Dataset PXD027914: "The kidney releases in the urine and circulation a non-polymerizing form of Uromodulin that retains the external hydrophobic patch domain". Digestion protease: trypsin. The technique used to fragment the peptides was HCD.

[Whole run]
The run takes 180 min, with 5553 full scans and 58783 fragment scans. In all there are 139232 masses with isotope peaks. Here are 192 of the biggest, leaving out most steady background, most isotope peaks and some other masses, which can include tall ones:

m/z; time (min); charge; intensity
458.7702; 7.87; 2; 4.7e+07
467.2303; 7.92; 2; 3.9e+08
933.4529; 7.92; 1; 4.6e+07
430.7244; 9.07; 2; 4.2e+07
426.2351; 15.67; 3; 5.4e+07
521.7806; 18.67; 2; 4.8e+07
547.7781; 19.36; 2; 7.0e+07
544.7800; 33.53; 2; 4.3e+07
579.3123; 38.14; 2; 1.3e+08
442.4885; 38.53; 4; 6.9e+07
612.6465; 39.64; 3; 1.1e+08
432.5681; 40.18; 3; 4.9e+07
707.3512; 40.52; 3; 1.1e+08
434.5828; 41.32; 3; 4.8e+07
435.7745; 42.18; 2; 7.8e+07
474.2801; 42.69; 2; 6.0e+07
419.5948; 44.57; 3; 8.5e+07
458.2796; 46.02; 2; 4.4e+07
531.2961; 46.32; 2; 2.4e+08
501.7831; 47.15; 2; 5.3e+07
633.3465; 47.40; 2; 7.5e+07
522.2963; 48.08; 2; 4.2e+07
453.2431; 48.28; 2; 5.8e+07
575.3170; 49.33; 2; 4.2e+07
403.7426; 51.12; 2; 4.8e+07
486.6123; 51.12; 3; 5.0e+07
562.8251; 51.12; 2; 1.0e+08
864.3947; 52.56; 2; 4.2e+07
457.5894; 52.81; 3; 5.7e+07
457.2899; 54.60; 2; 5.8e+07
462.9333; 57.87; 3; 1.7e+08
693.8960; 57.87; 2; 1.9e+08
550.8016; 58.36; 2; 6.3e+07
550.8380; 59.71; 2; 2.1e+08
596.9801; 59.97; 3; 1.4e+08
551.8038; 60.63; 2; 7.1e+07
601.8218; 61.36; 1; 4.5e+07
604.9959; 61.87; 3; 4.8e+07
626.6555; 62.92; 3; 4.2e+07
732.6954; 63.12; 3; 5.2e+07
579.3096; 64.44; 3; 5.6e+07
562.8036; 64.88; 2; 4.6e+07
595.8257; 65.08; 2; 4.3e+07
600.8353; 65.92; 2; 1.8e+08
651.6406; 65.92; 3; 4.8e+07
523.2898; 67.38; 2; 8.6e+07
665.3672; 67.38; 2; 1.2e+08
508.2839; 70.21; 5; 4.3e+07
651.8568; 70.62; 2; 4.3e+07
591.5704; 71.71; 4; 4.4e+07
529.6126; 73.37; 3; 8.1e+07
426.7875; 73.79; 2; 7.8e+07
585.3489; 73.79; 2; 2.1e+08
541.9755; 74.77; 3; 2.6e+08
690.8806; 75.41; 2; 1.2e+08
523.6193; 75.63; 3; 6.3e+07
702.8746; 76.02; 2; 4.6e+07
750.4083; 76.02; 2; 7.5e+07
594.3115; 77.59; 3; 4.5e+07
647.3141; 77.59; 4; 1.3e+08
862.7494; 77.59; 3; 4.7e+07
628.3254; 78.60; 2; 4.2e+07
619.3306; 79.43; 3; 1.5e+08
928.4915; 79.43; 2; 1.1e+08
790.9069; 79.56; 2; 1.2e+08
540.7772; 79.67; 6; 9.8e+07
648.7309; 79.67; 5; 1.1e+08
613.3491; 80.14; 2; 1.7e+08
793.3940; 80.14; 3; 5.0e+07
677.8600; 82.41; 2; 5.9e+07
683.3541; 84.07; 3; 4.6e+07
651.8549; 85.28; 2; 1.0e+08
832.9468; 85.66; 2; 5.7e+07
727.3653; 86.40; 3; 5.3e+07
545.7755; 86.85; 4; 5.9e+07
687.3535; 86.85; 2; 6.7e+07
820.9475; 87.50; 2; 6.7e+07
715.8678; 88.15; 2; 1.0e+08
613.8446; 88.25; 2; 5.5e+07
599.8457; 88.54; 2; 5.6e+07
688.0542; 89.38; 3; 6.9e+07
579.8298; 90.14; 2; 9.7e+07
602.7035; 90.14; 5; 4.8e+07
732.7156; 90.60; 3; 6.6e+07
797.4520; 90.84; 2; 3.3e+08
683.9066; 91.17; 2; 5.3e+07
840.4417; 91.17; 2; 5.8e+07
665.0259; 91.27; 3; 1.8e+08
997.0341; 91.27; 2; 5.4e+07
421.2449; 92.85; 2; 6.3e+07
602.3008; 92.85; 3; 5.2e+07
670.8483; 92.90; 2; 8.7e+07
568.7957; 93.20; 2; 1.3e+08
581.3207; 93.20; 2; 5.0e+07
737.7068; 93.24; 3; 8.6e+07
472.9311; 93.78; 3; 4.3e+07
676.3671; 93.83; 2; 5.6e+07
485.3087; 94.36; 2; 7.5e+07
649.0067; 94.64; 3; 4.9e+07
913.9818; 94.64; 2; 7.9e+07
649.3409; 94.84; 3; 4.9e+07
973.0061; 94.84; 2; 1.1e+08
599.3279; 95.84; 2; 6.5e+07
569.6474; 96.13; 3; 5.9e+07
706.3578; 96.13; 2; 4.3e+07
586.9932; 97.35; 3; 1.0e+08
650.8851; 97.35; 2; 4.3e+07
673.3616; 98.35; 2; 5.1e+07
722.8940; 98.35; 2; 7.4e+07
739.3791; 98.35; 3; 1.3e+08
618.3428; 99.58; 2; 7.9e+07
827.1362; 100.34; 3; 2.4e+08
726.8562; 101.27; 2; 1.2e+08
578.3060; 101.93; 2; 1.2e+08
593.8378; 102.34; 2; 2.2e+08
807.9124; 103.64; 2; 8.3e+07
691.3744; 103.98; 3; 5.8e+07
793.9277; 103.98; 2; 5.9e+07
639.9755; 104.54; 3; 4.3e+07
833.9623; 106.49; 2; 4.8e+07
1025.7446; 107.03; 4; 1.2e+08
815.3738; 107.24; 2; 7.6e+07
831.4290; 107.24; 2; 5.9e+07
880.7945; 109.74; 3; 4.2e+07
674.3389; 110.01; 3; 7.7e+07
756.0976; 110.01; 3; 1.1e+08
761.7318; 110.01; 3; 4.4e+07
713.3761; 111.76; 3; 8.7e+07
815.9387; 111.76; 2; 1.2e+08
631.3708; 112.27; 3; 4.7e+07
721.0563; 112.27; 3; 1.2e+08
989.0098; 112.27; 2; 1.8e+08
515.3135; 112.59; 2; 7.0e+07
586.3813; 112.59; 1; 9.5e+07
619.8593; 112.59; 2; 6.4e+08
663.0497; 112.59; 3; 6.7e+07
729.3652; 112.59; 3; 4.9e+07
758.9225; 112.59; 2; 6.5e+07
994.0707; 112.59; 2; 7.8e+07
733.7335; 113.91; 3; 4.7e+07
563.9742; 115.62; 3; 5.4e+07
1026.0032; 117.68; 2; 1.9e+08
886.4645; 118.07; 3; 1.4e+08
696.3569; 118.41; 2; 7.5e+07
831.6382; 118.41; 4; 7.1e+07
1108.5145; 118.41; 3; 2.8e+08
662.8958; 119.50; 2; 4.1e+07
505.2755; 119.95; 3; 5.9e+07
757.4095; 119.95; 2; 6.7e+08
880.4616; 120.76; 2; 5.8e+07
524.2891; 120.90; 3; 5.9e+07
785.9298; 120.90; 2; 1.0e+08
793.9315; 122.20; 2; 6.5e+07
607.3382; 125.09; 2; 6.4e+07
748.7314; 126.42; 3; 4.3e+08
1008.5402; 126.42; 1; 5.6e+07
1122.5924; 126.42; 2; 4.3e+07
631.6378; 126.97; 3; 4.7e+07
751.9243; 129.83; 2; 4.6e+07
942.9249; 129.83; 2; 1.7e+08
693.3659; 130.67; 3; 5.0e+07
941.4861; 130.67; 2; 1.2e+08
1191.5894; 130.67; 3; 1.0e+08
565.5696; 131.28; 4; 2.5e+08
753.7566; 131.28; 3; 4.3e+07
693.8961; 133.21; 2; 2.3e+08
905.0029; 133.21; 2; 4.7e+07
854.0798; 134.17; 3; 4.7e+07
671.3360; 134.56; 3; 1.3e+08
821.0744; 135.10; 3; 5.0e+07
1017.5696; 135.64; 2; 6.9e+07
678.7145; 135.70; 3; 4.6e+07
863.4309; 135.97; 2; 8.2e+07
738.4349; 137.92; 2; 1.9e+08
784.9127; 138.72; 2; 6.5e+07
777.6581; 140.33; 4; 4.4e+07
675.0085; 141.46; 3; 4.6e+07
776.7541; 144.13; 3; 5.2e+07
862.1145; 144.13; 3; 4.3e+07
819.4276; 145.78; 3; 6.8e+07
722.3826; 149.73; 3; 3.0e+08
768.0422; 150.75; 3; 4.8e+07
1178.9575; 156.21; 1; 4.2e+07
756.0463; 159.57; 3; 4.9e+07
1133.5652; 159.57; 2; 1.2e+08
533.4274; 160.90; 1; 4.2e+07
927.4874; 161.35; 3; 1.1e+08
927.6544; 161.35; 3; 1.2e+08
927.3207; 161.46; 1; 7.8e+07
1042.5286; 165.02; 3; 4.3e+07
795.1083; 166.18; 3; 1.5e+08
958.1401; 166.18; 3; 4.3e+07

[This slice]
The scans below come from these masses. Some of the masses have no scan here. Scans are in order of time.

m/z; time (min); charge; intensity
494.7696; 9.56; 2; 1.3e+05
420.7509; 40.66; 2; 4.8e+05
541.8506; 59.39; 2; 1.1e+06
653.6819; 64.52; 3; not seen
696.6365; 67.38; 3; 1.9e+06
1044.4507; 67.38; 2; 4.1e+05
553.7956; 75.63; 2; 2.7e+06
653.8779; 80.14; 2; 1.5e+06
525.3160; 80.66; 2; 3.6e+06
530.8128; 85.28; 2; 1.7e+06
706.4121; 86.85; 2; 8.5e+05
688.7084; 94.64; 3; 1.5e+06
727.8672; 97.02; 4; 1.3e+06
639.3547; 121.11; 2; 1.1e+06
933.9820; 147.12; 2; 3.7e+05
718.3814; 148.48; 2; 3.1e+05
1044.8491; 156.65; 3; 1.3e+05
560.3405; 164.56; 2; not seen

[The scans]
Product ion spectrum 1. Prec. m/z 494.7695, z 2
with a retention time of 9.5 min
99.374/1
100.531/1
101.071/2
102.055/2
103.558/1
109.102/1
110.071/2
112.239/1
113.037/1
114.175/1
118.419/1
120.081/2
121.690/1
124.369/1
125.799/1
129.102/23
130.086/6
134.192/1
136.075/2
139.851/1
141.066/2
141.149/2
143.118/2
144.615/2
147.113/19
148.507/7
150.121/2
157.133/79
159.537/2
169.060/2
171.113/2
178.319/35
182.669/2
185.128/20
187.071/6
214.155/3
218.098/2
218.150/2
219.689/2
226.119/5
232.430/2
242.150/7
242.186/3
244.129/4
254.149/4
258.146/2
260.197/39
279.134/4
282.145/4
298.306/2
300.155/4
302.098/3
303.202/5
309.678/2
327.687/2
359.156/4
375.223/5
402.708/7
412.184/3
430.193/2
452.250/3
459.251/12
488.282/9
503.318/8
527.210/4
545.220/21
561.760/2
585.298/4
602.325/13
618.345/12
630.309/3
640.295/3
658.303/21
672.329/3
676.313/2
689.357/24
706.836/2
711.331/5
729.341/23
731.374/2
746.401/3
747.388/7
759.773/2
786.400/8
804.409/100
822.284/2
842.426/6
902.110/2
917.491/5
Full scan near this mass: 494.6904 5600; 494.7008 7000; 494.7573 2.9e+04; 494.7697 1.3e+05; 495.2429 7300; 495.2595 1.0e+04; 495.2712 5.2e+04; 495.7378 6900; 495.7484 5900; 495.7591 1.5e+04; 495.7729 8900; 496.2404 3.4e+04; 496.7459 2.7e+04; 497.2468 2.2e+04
Peak annotations:
  102.06 E immonium
  129.10 y1-H2O
  130.09 y1-NH3
  143.12 int LG-CO
  147.11 y1
  157.13 a2
  169.06 int GE-H2O
  171.11 int LG
  185.13 b2
  187.07 int GE
  214.16 a3
  242.15 b3
  242.19 y2-H2O
  244.13 int DK
  260.20 y2
  282.15 int LGE-H2O
  300.16 int LGE
  302.10 int GED
  309.68 y5(2+)
  359.16 int DKD
  375.22 y3
  402.71 y7(2+)
  430.19 int GEDK
  459.25 y8(2+)
  503.32 y4
  618.35 y5
  711.33 b7-H2O
  729.34 b7
  747.39 y6
  786.40 y7-H2O
  804.41 y7
  842.43 b8
  917.49 y8
Best match: ALGEDKDLK (99%)

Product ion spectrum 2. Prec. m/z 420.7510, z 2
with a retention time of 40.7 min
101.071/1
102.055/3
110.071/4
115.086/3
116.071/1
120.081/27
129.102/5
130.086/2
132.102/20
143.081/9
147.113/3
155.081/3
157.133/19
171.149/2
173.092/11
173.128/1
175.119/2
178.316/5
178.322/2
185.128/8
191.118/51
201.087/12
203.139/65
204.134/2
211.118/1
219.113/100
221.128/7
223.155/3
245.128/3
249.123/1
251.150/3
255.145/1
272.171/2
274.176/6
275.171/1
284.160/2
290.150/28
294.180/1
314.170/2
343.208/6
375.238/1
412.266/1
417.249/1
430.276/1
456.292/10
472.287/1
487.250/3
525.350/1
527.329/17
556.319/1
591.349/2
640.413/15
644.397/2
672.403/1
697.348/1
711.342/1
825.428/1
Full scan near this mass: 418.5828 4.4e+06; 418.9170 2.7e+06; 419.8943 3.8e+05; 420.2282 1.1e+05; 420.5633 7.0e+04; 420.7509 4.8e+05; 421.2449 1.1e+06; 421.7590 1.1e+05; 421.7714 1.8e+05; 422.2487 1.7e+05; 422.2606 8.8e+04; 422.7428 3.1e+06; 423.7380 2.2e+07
Peak annotations:
  102.06 E immonium
  116.07 y1
  173.09 a2
  201.09 b2
  255.15 y2-NH3
  272.17 y2
  314.17 b3
  343.21 y3
  456.29 y4
  527.33 y5
  640.41 y6
Best match: AELALARP (99%)

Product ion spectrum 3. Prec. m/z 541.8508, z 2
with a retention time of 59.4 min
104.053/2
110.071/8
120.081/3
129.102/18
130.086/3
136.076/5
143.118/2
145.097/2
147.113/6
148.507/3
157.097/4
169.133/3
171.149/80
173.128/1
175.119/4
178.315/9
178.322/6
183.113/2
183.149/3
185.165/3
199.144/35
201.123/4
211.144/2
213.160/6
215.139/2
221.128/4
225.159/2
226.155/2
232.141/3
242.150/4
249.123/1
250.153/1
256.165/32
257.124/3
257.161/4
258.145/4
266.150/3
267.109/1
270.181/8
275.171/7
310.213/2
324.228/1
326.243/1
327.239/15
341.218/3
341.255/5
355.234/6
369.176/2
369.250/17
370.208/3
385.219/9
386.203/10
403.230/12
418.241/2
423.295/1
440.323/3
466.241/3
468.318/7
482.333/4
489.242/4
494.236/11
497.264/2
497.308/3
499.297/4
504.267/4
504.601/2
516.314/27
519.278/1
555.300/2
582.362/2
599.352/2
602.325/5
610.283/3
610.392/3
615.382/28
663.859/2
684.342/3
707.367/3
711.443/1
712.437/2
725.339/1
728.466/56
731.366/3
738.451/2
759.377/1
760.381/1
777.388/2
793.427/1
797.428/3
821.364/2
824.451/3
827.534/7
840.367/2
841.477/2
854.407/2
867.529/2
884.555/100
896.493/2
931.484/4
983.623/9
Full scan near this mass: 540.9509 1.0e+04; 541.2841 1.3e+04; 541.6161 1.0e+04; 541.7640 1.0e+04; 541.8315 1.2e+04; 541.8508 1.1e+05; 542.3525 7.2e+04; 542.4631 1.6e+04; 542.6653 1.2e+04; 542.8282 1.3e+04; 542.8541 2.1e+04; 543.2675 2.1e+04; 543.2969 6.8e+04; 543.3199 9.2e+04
Peak annotations:
  129.10 y1-H2O
  130.09 y1-NH3
  147.11 y1
  157.10 int VG
  171.15 a2
  185.17 int VL-CO
  199.14 b2
  213.16 int VL
  242.15 int IQ
  256.17 b3
  257.12 int QQ
  257.16 y2-H2O
  258.15 y2-NH3
  270.18 int GVL
  275.17 y2
  326.24 int LVI
  327.24 a4
  341.22 int VIQ
  355.23 b4
  369.25 int VGVL
  370.21 int IQQ
  385.22 y3-H2O
  386.20 y3-NH3
  403.23 y3
  440.32 a5
  468.32 b5
  516.31 y4
  615.38 y5
  711.44 y6-NH3
  728.47 y6
  827.53 y7
  867.53 y8-NH3
  884.56 y8
  983.62 y9
Best match: VVGVLVIQQK (99%)

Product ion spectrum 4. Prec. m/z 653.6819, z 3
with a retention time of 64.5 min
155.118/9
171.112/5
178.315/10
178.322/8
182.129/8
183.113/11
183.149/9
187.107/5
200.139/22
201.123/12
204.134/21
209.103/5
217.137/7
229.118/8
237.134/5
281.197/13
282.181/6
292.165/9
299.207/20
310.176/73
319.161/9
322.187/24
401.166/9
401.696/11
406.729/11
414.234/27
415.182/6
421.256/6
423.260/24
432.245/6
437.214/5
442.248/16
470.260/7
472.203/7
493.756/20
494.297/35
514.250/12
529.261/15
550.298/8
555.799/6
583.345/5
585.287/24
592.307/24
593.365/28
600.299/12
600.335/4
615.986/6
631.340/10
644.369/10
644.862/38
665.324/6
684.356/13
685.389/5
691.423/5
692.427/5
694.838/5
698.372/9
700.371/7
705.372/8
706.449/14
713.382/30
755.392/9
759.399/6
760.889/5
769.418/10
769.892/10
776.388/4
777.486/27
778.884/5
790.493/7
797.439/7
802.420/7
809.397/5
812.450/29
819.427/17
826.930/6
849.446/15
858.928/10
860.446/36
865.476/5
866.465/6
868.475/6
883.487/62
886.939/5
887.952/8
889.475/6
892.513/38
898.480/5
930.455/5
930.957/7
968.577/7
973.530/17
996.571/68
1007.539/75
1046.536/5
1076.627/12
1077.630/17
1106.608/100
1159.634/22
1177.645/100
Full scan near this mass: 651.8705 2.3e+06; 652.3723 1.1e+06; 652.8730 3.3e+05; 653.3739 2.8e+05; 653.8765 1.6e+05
Peak annotations:
  187.11 y2-NH3
  204.13 y2
  319.16 y3
  322.19 b3
  414.23 y4-H2O
  421.26 b4
  432.25 y4
  493.76 b9(2+)
  550.30 b5
  555.80 y10(2+)
  592.31 y16(3+)
  615.99 y17(3+)
  631.34 y6
  700.37 b13(2+)
  705.37 y13(2+)
  755.39 b14-H2O(2+)
  759.40 y7
  760.89 y14-H2O(2+)
  769.89 y14(2+)
  819.43 y15(2+)
  849.45 b8
  860.45 y8
  887.95 y16(2+)
  973.53 y9
Best match: LAHVEGLEHLTQAQLDGK (99%)
Likely co-fragmented peptide: KAVDDAIVALYK, charge 2, m/z 653.38; its peaks: b2 200.14, b3 299.21, y2 310.18, y3 423.26, y4 494.30, b5 529.26, y5 593.37, b6 600.30, y6 706.45, b7 713.38, y7 777.49, b8 812.45, b9 883.49, y8 892.51, b10 996.57, y9 1007.54, y10 1106.61, b11 1159.63, y11 1177.65

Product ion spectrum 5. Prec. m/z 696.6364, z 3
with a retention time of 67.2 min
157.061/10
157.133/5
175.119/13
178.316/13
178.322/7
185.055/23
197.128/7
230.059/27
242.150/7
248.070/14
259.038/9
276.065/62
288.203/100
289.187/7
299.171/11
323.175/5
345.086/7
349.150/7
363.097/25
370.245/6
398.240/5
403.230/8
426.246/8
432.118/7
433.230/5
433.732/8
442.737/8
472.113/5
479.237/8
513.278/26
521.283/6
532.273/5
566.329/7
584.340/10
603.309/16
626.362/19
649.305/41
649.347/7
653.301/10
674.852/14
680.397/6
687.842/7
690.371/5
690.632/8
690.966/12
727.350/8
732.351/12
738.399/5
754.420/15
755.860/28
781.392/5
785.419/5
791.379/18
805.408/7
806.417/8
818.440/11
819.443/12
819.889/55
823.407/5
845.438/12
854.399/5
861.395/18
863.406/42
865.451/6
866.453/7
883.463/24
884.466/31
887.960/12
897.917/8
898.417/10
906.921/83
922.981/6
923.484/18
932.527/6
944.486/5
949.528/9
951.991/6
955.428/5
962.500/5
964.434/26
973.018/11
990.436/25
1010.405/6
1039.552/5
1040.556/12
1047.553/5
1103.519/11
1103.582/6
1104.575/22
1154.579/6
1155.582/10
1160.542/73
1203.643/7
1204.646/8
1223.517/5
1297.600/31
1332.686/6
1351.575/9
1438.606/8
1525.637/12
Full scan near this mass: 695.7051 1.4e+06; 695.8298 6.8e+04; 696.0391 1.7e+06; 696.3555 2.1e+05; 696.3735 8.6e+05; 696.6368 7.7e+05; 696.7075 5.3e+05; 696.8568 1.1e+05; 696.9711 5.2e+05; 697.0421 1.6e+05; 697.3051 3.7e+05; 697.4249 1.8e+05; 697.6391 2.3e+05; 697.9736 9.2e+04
Peak annotations:
  175.12 y1
  248.07 a2
  276.07 b2
  288.20 y2
  345.09 b3-H2O
  363.10 b3
  403.23 y3
  432.12 b4-H2O
  532.27 y4
  603.31 y5
  649.31 y11(2+)
  690.63 precursor-H2O(3+)
  690.97 precursor-NH3(3+)
  727.35 y13(2+)
  732.35 y6
  755.86 y14(2+)
  791.38 y15(2+)
  819.89 y16(2+)
  854.40 y17-H2O(2+)
  861.40 y7
  863.41 y17(2+)
  897.92 y18-H2O(2+)
  898.42 y18-H2O(2+)+i
  906.92 y18(2+)
  955.43 y19-H2O(2+)
  964.43 y19(2+)
  990.44 y8
  1103.52 y9
  1160.54 y10
  1297.60 y11
Best match: C[Carbamidomethyl]DSSGAGGVHGLEEEAEDIR (99%)

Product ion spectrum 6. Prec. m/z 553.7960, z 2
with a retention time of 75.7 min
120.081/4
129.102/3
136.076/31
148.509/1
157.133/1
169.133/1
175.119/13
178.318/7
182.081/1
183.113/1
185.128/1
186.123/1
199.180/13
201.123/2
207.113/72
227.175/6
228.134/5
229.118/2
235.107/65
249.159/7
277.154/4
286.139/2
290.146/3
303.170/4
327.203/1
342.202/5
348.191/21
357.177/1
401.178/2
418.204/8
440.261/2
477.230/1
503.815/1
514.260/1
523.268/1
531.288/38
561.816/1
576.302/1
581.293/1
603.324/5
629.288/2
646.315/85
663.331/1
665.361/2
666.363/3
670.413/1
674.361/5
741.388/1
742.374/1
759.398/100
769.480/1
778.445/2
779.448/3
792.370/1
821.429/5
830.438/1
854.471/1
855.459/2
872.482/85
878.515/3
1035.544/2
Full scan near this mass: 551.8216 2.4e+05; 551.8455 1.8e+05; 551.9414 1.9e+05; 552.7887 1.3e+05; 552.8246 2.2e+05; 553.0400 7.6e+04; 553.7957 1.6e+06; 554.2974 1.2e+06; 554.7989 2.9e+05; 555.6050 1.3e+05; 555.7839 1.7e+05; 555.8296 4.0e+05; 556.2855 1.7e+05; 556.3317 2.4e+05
Peak annotations:
  136.08 Y immonium
  175.12 y1
  199.18 int LL-CO
  201.12 int LD-CO
  207.11 a2
  227.18 int LL
  229.12 int LD
  235.11 b2
  249.16 int YL-CO
  277.15 int YL
  290.15 y2
  342.20 int LLD
  348.19 b3
  357.18 int DLQ
  401.18 y3-NH3
  418.20 y3
  514.26 y4-NH3
  531.29 y4
  576.30 b5
  629.29 y5-NH3
  646.32 y5
  741.39 y6-H2O
  742.37 y6-NH3
  759.40 y6
  854.47 y7-H2O
  855.46 y7-NH3
  872.48 y7
  1035.54 y8
Best match: AYLLDLQDR (99%)

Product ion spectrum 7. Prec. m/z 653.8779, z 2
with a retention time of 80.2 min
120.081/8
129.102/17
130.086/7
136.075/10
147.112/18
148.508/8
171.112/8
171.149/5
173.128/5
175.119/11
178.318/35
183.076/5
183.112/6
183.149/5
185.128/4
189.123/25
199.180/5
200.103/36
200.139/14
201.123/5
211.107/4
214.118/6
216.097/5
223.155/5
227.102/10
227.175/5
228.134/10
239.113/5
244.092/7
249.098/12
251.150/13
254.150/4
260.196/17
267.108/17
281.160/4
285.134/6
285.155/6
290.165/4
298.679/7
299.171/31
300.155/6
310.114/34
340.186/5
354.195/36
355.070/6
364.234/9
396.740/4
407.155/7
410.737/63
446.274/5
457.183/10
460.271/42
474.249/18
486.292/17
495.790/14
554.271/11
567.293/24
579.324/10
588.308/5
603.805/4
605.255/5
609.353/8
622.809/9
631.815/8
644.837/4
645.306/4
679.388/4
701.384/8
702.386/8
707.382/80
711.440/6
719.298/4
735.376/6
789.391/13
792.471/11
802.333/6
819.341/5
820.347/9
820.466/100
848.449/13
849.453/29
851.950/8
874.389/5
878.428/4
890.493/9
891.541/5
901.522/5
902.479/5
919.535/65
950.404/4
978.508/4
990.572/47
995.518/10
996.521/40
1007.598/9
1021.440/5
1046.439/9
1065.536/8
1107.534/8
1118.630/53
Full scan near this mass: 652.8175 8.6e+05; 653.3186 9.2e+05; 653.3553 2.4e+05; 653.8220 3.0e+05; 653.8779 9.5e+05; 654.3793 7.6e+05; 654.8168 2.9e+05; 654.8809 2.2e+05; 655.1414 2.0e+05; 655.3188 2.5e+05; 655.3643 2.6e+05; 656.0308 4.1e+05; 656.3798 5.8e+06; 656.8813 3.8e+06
Peak annotations:
  171.11 y2-H2O
  173.13 int LS-CO
  183.11 int LS-H2O
  189.12 y2
  199.18 int LL-CO
  200.10 int AQ
  200.14 int QV-CO
  201.12 int LS
  216.10 int SQ
  223.16 a2
  227.18 int LL
  228.13 int QV
  251.15 b2
  299.17 y3-H2O
  300.16 y3-NH3
  354.20 b6(2+)
  364.23 b3
  410.74 b7(2+)
  460.27 b8(2+)
  495.79 b9(2+)
  579.32 b5
  609.35 b11(2+)
  679.39 a6
  707.38 b6
  792.47 a7
  820.47 b7
  891.54 a8
  901.52 b8-H2O
  919.54 b8
  990.57 b9
  1118.63 b10
Best match: HLLSQQLVAQVA (99%)
Likely co-fragmented peptide: NEYLSLDPAMR, charge 2, m/z 654.82; its peaks: y1 175.12, b2 244.09, b3 407.16, y4 474.25, y7 789.39, y8 902.48, y9 1065.54

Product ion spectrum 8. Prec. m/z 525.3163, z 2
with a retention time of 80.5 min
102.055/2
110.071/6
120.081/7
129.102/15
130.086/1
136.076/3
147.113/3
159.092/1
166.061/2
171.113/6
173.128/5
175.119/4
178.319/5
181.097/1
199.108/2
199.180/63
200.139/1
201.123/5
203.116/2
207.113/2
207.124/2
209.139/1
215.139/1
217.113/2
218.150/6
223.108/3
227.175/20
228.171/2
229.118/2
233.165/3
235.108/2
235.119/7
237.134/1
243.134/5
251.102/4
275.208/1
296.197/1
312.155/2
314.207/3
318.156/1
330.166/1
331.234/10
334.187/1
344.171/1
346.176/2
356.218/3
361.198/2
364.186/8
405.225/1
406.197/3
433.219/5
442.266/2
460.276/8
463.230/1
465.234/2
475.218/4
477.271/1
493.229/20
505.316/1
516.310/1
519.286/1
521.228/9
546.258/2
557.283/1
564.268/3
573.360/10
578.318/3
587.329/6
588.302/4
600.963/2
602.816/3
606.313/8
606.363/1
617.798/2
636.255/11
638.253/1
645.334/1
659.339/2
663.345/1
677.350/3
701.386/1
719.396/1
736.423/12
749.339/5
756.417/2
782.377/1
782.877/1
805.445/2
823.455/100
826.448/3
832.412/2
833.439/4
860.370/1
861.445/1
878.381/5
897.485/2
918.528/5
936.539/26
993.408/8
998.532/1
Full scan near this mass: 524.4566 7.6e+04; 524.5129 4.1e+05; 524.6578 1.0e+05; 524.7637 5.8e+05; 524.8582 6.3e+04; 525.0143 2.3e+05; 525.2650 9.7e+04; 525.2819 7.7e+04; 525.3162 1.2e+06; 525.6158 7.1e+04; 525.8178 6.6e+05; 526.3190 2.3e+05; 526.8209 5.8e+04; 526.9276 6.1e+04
Peak annotations:
  102.06 E immonium
  129.10 y1-H2O
  130.09 y1-NH3
  136.08 Y immonium
  147.11 y1
  199.18 a2
  200.14 y2-H2O
  201.12 y2-NH3
  215.14 int LE-CO
  218.15 y2
  223.11 int SY-CO
  227.18 b2
  243.13 int LE
  251.10 int SY
  296.20 b3-H2O
  314.21 b3
  331.23 y3
  346.18 int LSY-H2O
  356.22 int LEI
  364.19 int LSY
  406.20 int YLE
  442.27 y4-H2O
  460.28 y4
  477.27 b4
  493.23 int SYLE
  516.31 precursor-H2O(2+)
  573.36 y5
  701.39 b6-H2O
  719.40 b6
  736.42 y6
  805.45 y7-H2O
  823.46 y7
  918.53 y8-H2O
  936.54 y8
Best match: ILSYLEIAK (99%)
Likely co-fragmented peptide: PTPHVETVKIDELDC[Carbamidomethyl]WR, charge 4, m/z 524.51; its peaks: y1 175.12, b2 199.11, y2 361.20, b4 433.22, y3 521.23, y4 636.26, y5 749.34, b8 861.45, y6 878.38, y7 993.41

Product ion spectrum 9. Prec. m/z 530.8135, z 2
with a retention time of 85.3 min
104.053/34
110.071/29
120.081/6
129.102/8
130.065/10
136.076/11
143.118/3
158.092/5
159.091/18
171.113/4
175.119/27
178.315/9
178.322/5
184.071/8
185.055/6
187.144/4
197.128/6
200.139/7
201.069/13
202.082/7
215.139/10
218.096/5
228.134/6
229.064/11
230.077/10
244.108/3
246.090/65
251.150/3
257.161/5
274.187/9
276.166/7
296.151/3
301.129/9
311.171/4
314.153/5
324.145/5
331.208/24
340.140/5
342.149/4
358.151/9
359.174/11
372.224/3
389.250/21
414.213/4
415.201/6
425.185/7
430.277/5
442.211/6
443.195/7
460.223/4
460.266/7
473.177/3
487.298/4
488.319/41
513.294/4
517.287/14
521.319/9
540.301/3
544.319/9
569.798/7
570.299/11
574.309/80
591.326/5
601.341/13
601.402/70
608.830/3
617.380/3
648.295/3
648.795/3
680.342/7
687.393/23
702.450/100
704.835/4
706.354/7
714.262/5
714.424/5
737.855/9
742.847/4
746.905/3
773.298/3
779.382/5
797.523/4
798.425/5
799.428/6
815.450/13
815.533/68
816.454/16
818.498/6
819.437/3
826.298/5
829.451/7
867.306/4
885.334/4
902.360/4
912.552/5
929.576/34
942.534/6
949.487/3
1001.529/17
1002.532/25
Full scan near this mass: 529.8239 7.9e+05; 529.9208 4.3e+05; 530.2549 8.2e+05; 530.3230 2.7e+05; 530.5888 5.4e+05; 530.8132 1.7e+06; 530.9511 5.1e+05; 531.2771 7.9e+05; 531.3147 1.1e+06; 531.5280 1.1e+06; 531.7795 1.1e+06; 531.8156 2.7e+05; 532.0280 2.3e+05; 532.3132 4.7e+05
Peak annotations:
  104.05 M immonium
  158.09 y1-NH3
  175.12 y1
  187.14 int LT-CO
  197.13 int LT-H2O
  200.14 int NL-CO
  215.14 int LT
  218.10 a2
  228.13 int NL
  229.06 b2-NH3
  246.09 b2
  276.17 y2
  342.15 b3-NH3
  359.17 b3
  372.22 y3-NH3
  389.25 y3
  442.21 b4-H2O
  443.20 b4-NH3
  460.22 b4
  488.32 y4
  601.40 y5
  702.45 y6
  797.52 y7-H2O
  815.53 y7
  912.55 y8-NH3
  929.58 y8
Best match: MNLTLVITR (99%)
Likely co-fragmented peptide: LGEC[Carbamidomethyl]GIYLHHIDLGGGVGVR, charge 4, m/z 531.28; its peaks: b2 171.11, y2 274.19, y3 331.21, y4 430.28, y5 487.30, y6 544.32, y7 601.34, y8 714.42, y9 829.45, y10 942.53

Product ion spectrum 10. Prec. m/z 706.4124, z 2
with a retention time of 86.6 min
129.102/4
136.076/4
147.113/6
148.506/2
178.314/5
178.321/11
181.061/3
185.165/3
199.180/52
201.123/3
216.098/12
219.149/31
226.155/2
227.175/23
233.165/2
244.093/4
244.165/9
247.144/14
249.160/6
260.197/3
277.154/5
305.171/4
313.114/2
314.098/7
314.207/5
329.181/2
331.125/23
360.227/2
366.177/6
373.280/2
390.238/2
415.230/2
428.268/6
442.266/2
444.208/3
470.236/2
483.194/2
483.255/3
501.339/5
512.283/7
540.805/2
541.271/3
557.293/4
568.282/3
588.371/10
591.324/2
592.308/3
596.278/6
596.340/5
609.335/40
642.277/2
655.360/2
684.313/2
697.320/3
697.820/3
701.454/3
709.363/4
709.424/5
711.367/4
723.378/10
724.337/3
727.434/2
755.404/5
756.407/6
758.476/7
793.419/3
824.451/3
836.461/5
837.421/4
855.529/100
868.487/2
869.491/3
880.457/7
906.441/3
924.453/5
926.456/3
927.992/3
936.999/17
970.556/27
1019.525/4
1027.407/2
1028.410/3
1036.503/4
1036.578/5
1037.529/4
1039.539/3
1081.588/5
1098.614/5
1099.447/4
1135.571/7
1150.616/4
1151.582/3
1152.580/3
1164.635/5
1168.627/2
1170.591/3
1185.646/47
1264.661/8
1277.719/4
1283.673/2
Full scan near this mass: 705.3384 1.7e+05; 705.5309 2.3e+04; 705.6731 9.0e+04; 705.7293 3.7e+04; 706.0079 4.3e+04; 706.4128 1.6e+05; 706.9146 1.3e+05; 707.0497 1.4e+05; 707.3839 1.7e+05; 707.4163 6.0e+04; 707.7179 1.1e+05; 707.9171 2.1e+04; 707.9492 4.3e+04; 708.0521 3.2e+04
Peak annotations:
  129.10 y1-H2O
  147.11 y1
  199.18 a2
  201.12 int IS
  216.10 int SQ
  227.18 b2
  244.09 int QD
  260.20 y2
  313.11 int SQD-H2O
  314.21 b3
  329.18 int ISQ
  331.13 int SQD
  373.28 y3
  428.27 y9(2+)
  442.27 b4
  444.21 int ISQD
  483.26 int PGLSGA
  501.34 y5
  540.81 y11-H2O(2+)
  557.29 b5
  588.37 y6
  701.45 y7
  711.37 b7
  758.48 y8
  824.45 b8
  855.53 y9
  970.56 y10
  1039.54 b11
  1081.59 y11-NH3
  1098.61 y11
  1168.63 y12-NH3
  1185.65 y12
Best match: LISQDPGLSGALLK (99%)
Likely co-fragmented peptide: FVLSNSGHIQSILNPPGNPK, charge 3, m/z 707.05; its peaks: y2 244.17, b2 247.14, b3 360.23, y4 415.23, y5 512.28, y6 609.34, y7 723.38, y8 836.46, y10 1036.58, y11 1164.64, b11 1170.59, y12 1277.72, b12 1283.67

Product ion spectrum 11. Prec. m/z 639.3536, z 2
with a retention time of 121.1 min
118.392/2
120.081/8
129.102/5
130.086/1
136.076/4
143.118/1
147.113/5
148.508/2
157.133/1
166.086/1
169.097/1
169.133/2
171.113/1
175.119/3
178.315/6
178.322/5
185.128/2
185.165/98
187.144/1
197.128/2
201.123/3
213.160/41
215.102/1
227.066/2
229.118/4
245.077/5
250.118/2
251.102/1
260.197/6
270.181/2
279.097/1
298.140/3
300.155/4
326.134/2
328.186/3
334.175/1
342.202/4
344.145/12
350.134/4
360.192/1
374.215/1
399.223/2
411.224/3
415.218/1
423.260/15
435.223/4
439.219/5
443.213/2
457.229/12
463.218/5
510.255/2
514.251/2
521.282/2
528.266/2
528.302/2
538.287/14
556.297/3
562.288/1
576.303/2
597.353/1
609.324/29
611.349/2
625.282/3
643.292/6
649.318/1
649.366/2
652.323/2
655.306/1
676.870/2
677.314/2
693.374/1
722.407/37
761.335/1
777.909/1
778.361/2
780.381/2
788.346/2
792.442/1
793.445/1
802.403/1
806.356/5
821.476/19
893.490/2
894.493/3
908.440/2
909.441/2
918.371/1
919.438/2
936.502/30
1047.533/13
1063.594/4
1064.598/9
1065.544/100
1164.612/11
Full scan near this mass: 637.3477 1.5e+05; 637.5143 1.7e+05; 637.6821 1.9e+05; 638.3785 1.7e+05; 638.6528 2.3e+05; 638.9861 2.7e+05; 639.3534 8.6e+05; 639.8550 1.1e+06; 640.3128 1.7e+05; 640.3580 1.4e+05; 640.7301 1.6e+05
Peak annotations:
  129.10 y1-H2O
  130.09 y1-NH3
  136.08 Y immonium
  147.11 y1
  157.13 int LA-CO
  185.13 int LA
  185.17 a2
  201.12 int VE-CO
  213.16 b2
  215.10 int DV
  227.07 int ED-H2O
  229.12 int VE
  245.08 int ED
  251.10 int DY-CO
  260.20 y2
  279.10 int DY
  300.16 int LAD
  326.13 int VED-H2O
  328.19 int DVL
  342.20 b3
  344.15 int VED
  350.13 int ADY
  399.22 int DVLA
  423.26 y3
  439.22 b4-H2O
  443.21 int VEDV
  457.23 b4
  463.22 int LADY
  528.30 a5
  538.29 y4
  556.30 b5
  609.32 y5
  722.41 y6
  821.48 y7
  936.50 y8
  1047.53 y9-H2O
  1065.54 y9
  1164.61 y10
Best match: LVEDVLADYLK (99%)

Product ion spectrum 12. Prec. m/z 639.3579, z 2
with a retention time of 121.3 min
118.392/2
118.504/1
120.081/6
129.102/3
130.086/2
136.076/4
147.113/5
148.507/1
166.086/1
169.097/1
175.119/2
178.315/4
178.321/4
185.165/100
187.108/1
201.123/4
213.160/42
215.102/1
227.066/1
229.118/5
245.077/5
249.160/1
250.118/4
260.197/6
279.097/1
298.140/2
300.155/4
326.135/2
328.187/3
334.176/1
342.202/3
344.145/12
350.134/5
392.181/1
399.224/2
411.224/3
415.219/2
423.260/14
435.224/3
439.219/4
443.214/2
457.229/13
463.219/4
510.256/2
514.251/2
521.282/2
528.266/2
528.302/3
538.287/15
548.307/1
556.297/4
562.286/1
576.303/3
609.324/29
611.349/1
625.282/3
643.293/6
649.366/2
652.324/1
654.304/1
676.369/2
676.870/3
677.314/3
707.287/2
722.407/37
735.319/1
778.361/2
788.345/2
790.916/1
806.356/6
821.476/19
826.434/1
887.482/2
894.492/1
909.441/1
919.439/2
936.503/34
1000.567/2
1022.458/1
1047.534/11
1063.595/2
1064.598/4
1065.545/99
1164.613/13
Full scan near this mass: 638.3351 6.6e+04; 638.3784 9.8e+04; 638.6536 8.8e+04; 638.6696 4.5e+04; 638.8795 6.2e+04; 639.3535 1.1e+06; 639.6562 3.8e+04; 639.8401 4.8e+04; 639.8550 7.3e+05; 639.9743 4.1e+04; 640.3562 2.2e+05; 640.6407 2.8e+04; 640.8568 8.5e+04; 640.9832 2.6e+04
Same precursor as scan 11 and at about the same time. Recurring here: scan 11's y3, y4, y5, y6, y7, y8, y9 and y10.
Peak annotations:
  129.10 y1-H2O
  130.09 y1-NH3
  136.08 Y immonium
  147.11 y1
  185.17 a2
  187.11 int DV-CO
  201.12 int VE-CO
  213.16 b2
  215.10 int DV
  227.07 int ED-H2O
  229.12 int VE
  245.08 int ED
  260.20 y2
  279.10 int DY
  300.16 int LAD
  326.14 int VED-H2O
  328.19 int DVL
  342.20 b3
  344.15 int VED
  350.13 int ADY
  392.18 int DYL
  399.22 int DVLA
  423.26 y3
  439.22 b4-H2O
  443.21 int VEDV
  457.23 b4
  463.22 int LADY
  528.30 a5
  538.29 y4
  556.30 b5
  609.32 y5
  722.41 y6
  821.48 y7
  936.50 y8
  1047.53 y9-H2O
  1065.55 y9
  1164.61 y10
Best match: LVEDVLADYLK (90%)

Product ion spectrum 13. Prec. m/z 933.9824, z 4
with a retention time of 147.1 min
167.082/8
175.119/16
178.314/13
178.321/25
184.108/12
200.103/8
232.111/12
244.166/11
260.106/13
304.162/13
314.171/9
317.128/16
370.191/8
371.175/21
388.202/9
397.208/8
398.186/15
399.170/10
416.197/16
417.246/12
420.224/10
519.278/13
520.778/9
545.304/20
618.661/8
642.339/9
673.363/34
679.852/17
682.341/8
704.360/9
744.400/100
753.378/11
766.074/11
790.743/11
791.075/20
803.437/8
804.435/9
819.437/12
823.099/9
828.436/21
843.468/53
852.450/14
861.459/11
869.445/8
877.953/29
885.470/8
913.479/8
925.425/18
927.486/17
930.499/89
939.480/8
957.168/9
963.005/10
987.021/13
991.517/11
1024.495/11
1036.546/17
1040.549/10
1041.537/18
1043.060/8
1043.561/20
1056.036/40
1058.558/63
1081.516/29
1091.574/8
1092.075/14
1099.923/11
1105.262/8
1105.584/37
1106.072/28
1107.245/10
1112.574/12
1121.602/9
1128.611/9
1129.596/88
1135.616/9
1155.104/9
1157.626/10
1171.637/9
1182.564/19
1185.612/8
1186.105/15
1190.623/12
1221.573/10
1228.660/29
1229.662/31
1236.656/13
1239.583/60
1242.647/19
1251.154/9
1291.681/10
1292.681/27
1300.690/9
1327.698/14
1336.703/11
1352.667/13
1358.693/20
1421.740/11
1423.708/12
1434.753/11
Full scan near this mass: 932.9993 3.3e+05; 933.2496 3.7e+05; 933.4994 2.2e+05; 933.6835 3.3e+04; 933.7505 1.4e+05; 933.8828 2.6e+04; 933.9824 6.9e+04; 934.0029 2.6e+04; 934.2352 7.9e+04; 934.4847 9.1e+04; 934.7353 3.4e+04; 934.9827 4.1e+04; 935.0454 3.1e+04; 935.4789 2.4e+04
Peak annotations:
  397.21 int PGLE
  420.22 b4
  519.28 y5
  618.66 b18(3+)
  642.34 b19(3+)
  679.85 b13(2+)
  682.34 y6
  704.36 b21(3+)
  753.38 y15-NH3(2+)
  869.45 b17-NH3(2+)
  877.95 b17(2+)
  925.43 y8
  927.49 b18(2+)
  963.01 b19(2+)
  991.52 b20(2+)
  1024.50 y9
  1056.04 b21(2+)
  1081.52 y10
  1155.10 b23(2+)
  1182.56 y11
  1190.62 b24(2+)
  1221.57 y12-H2O
  1239.58 y12
  1292.68 y26(2+)
  1352.67 y13
  1358.69 b13
  1423.71 y14
Best match: AGKYPMKPGMSPIPGLEVAGEVVALGTGVNEYSLGDK picked at isotope +1 (90%)

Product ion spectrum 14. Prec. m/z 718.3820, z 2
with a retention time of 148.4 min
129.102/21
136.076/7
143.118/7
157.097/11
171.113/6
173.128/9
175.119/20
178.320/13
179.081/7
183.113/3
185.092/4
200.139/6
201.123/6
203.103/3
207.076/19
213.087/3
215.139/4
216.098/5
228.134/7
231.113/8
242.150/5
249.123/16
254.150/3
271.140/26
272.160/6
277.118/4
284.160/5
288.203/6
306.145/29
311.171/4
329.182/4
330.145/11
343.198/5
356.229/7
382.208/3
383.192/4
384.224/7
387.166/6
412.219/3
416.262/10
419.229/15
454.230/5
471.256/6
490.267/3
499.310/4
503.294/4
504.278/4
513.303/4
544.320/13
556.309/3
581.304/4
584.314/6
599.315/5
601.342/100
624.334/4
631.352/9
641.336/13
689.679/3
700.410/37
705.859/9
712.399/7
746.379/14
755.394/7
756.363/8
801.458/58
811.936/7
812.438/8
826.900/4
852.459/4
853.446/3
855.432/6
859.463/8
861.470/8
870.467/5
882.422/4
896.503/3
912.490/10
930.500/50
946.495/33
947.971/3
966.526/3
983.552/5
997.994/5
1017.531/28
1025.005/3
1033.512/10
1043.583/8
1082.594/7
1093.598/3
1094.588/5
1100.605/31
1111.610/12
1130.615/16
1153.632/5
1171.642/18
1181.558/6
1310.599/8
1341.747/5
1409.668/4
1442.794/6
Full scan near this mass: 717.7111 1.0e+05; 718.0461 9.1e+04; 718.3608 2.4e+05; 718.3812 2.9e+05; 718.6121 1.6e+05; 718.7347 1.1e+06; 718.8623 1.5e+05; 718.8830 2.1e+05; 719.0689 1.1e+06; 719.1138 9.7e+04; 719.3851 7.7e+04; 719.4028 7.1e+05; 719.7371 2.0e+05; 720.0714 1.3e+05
Peak annotations:
  136.08 Y immonium
  175.12 y1
  179.08 a1
  207.08 b1
  254.15 int LAS-H2O
  272.16 int LAS
  306.15 b2
  311.17 int QSL-H2O
  329.18 int QSL
  416.26 y3
  419.23 b3
  490.27 b4
  503.29 y4
  631.35 y5
  746.38 y6
  859.46 y7
  946.50 y8
  1017.53 y9
  1130.62 y10
Best match: [Carbamyl]-YVLASLDQSLQR (85%) or something unlisted (15%)

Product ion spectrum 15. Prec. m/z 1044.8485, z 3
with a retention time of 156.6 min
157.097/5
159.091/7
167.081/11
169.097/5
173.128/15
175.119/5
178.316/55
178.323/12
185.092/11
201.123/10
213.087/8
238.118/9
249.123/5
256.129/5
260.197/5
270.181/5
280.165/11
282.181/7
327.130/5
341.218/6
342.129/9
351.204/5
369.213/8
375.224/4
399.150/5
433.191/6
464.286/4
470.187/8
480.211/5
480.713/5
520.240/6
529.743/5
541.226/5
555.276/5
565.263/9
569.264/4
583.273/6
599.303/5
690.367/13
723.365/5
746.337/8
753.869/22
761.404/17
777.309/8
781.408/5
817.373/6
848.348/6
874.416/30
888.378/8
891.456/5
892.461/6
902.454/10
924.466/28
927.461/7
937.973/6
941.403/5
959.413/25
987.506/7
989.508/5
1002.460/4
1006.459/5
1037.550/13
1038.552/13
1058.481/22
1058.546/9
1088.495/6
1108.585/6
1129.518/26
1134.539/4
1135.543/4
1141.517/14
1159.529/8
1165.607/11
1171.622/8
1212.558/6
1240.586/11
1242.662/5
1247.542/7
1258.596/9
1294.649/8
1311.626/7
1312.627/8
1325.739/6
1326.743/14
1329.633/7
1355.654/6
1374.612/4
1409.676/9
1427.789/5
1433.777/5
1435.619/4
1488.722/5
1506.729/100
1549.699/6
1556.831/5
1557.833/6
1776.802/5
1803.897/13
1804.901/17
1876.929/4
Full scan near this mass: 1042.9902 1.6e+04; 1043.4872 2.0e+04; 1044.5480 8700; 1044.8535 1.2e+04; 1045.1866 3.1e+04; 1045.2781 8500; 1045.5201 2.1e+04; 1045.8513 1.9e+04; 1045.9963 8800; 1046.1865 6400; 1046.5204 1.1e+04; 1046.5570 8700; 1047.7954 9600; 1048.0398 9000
Peak annotations:
  157.10 int PS-CO
  167.08 int PS-H2O
  169.10 int PA
  173.13 a2
  185.09 int PS
  201.12 b2
  213.09 int PD
  238.12 int APS-H2O
  256.13 int APS
  260.20 y2
  270.18 a3
  280.17 b3-H2O
  282.18 int PAI
  341.22 a4
  342.13 int PDE
  351.20 b4-H2O
  369.21 b4
  375.22 y3
  399.15 int PDEG
  464.29 b5-H2O
  470.19 int PDEGA
  583.27 int PDEGAL
  599.30 int PAISTE
  690.37 y6
  753.87 y14(2+)
  761.40 y7
  781.41 b8-H2O
  902.45 y17(2+)
  924.47 y8
  937.97 y18(2+)
  987.51 y19(2+)
  1037.55 y9
  1038.55 y9+i
  1088.50 b10
  1108.59 y10
  1141.52 b11-H2O
  1159.53 b11
  1165.61 y11
  1240.59 b12-H2O
  1258.60 b12
  1294.65 y12
  1311.63 b13-H2O
  1312.63 b13-H2O+i
  1329.63 b13
  1409.68 y13
  1488.72 y14-H2O
  1506.73 y14
  1803.90 y17
  1804.90 y17+i
Best match: TVPAISTEC[Carbamidomethyl]EAVAPSIPDEGALYASLDDLK (99%)

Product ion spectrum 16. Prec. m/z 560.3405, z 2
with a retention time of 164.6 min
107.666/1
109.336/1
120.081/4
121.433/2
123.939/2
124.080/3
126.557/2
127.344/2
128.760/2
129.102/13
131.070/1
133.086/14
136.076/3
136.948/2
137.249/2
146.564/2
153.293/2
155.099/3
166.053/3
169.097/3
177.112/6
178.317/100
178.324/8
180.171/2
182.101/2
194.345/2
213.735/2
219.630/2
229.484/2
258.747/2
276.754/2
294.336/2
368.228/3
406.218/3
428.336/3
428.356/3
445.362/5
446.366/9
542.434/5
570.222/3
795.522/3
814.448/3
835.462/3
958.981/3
Peak annotations: none
Best match: unknown

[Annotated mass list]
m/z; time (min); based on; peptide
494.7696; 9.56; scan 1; ALGEDKDLK
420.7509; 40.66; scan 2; AELALARP
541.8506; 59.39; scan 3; VVGVLVIQQK
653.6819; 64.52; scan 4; LAHVEGLEHLTQAQLDGK
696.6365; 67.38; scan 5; C[Carbamidomethyl]DSSGAGGVHGLEEEAEDIR
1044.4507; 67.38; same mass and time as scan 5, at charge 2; C[Carbamidomethyl]DSSGAGGVHGLEEEAEDIR
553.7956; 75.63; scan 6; AYLLDLQDR
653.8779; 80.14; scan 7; HLLSQQLVAQVA
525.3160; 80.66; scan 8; ILSYLEIAK
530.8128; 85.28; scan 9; MNLTLVITR
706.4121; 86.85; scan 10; LISQDPGLSGALLK
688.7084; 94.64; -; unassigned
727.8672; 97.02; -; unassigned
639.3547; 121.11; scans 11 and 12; LVEDVLADYLK
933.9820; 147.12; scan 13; AGKYPMKPGMSPIPGLEVAGEVVALGTGVNEYSLGDK picked at isotope +1
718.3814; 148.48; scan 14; [Carbamyl]-YVLASLDQSLQR
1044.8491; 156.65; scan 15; TVPAISTEC[Carbamidomethyl]EAVAPSIPDEGALYASLDDLK
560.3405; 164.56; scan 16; unassigned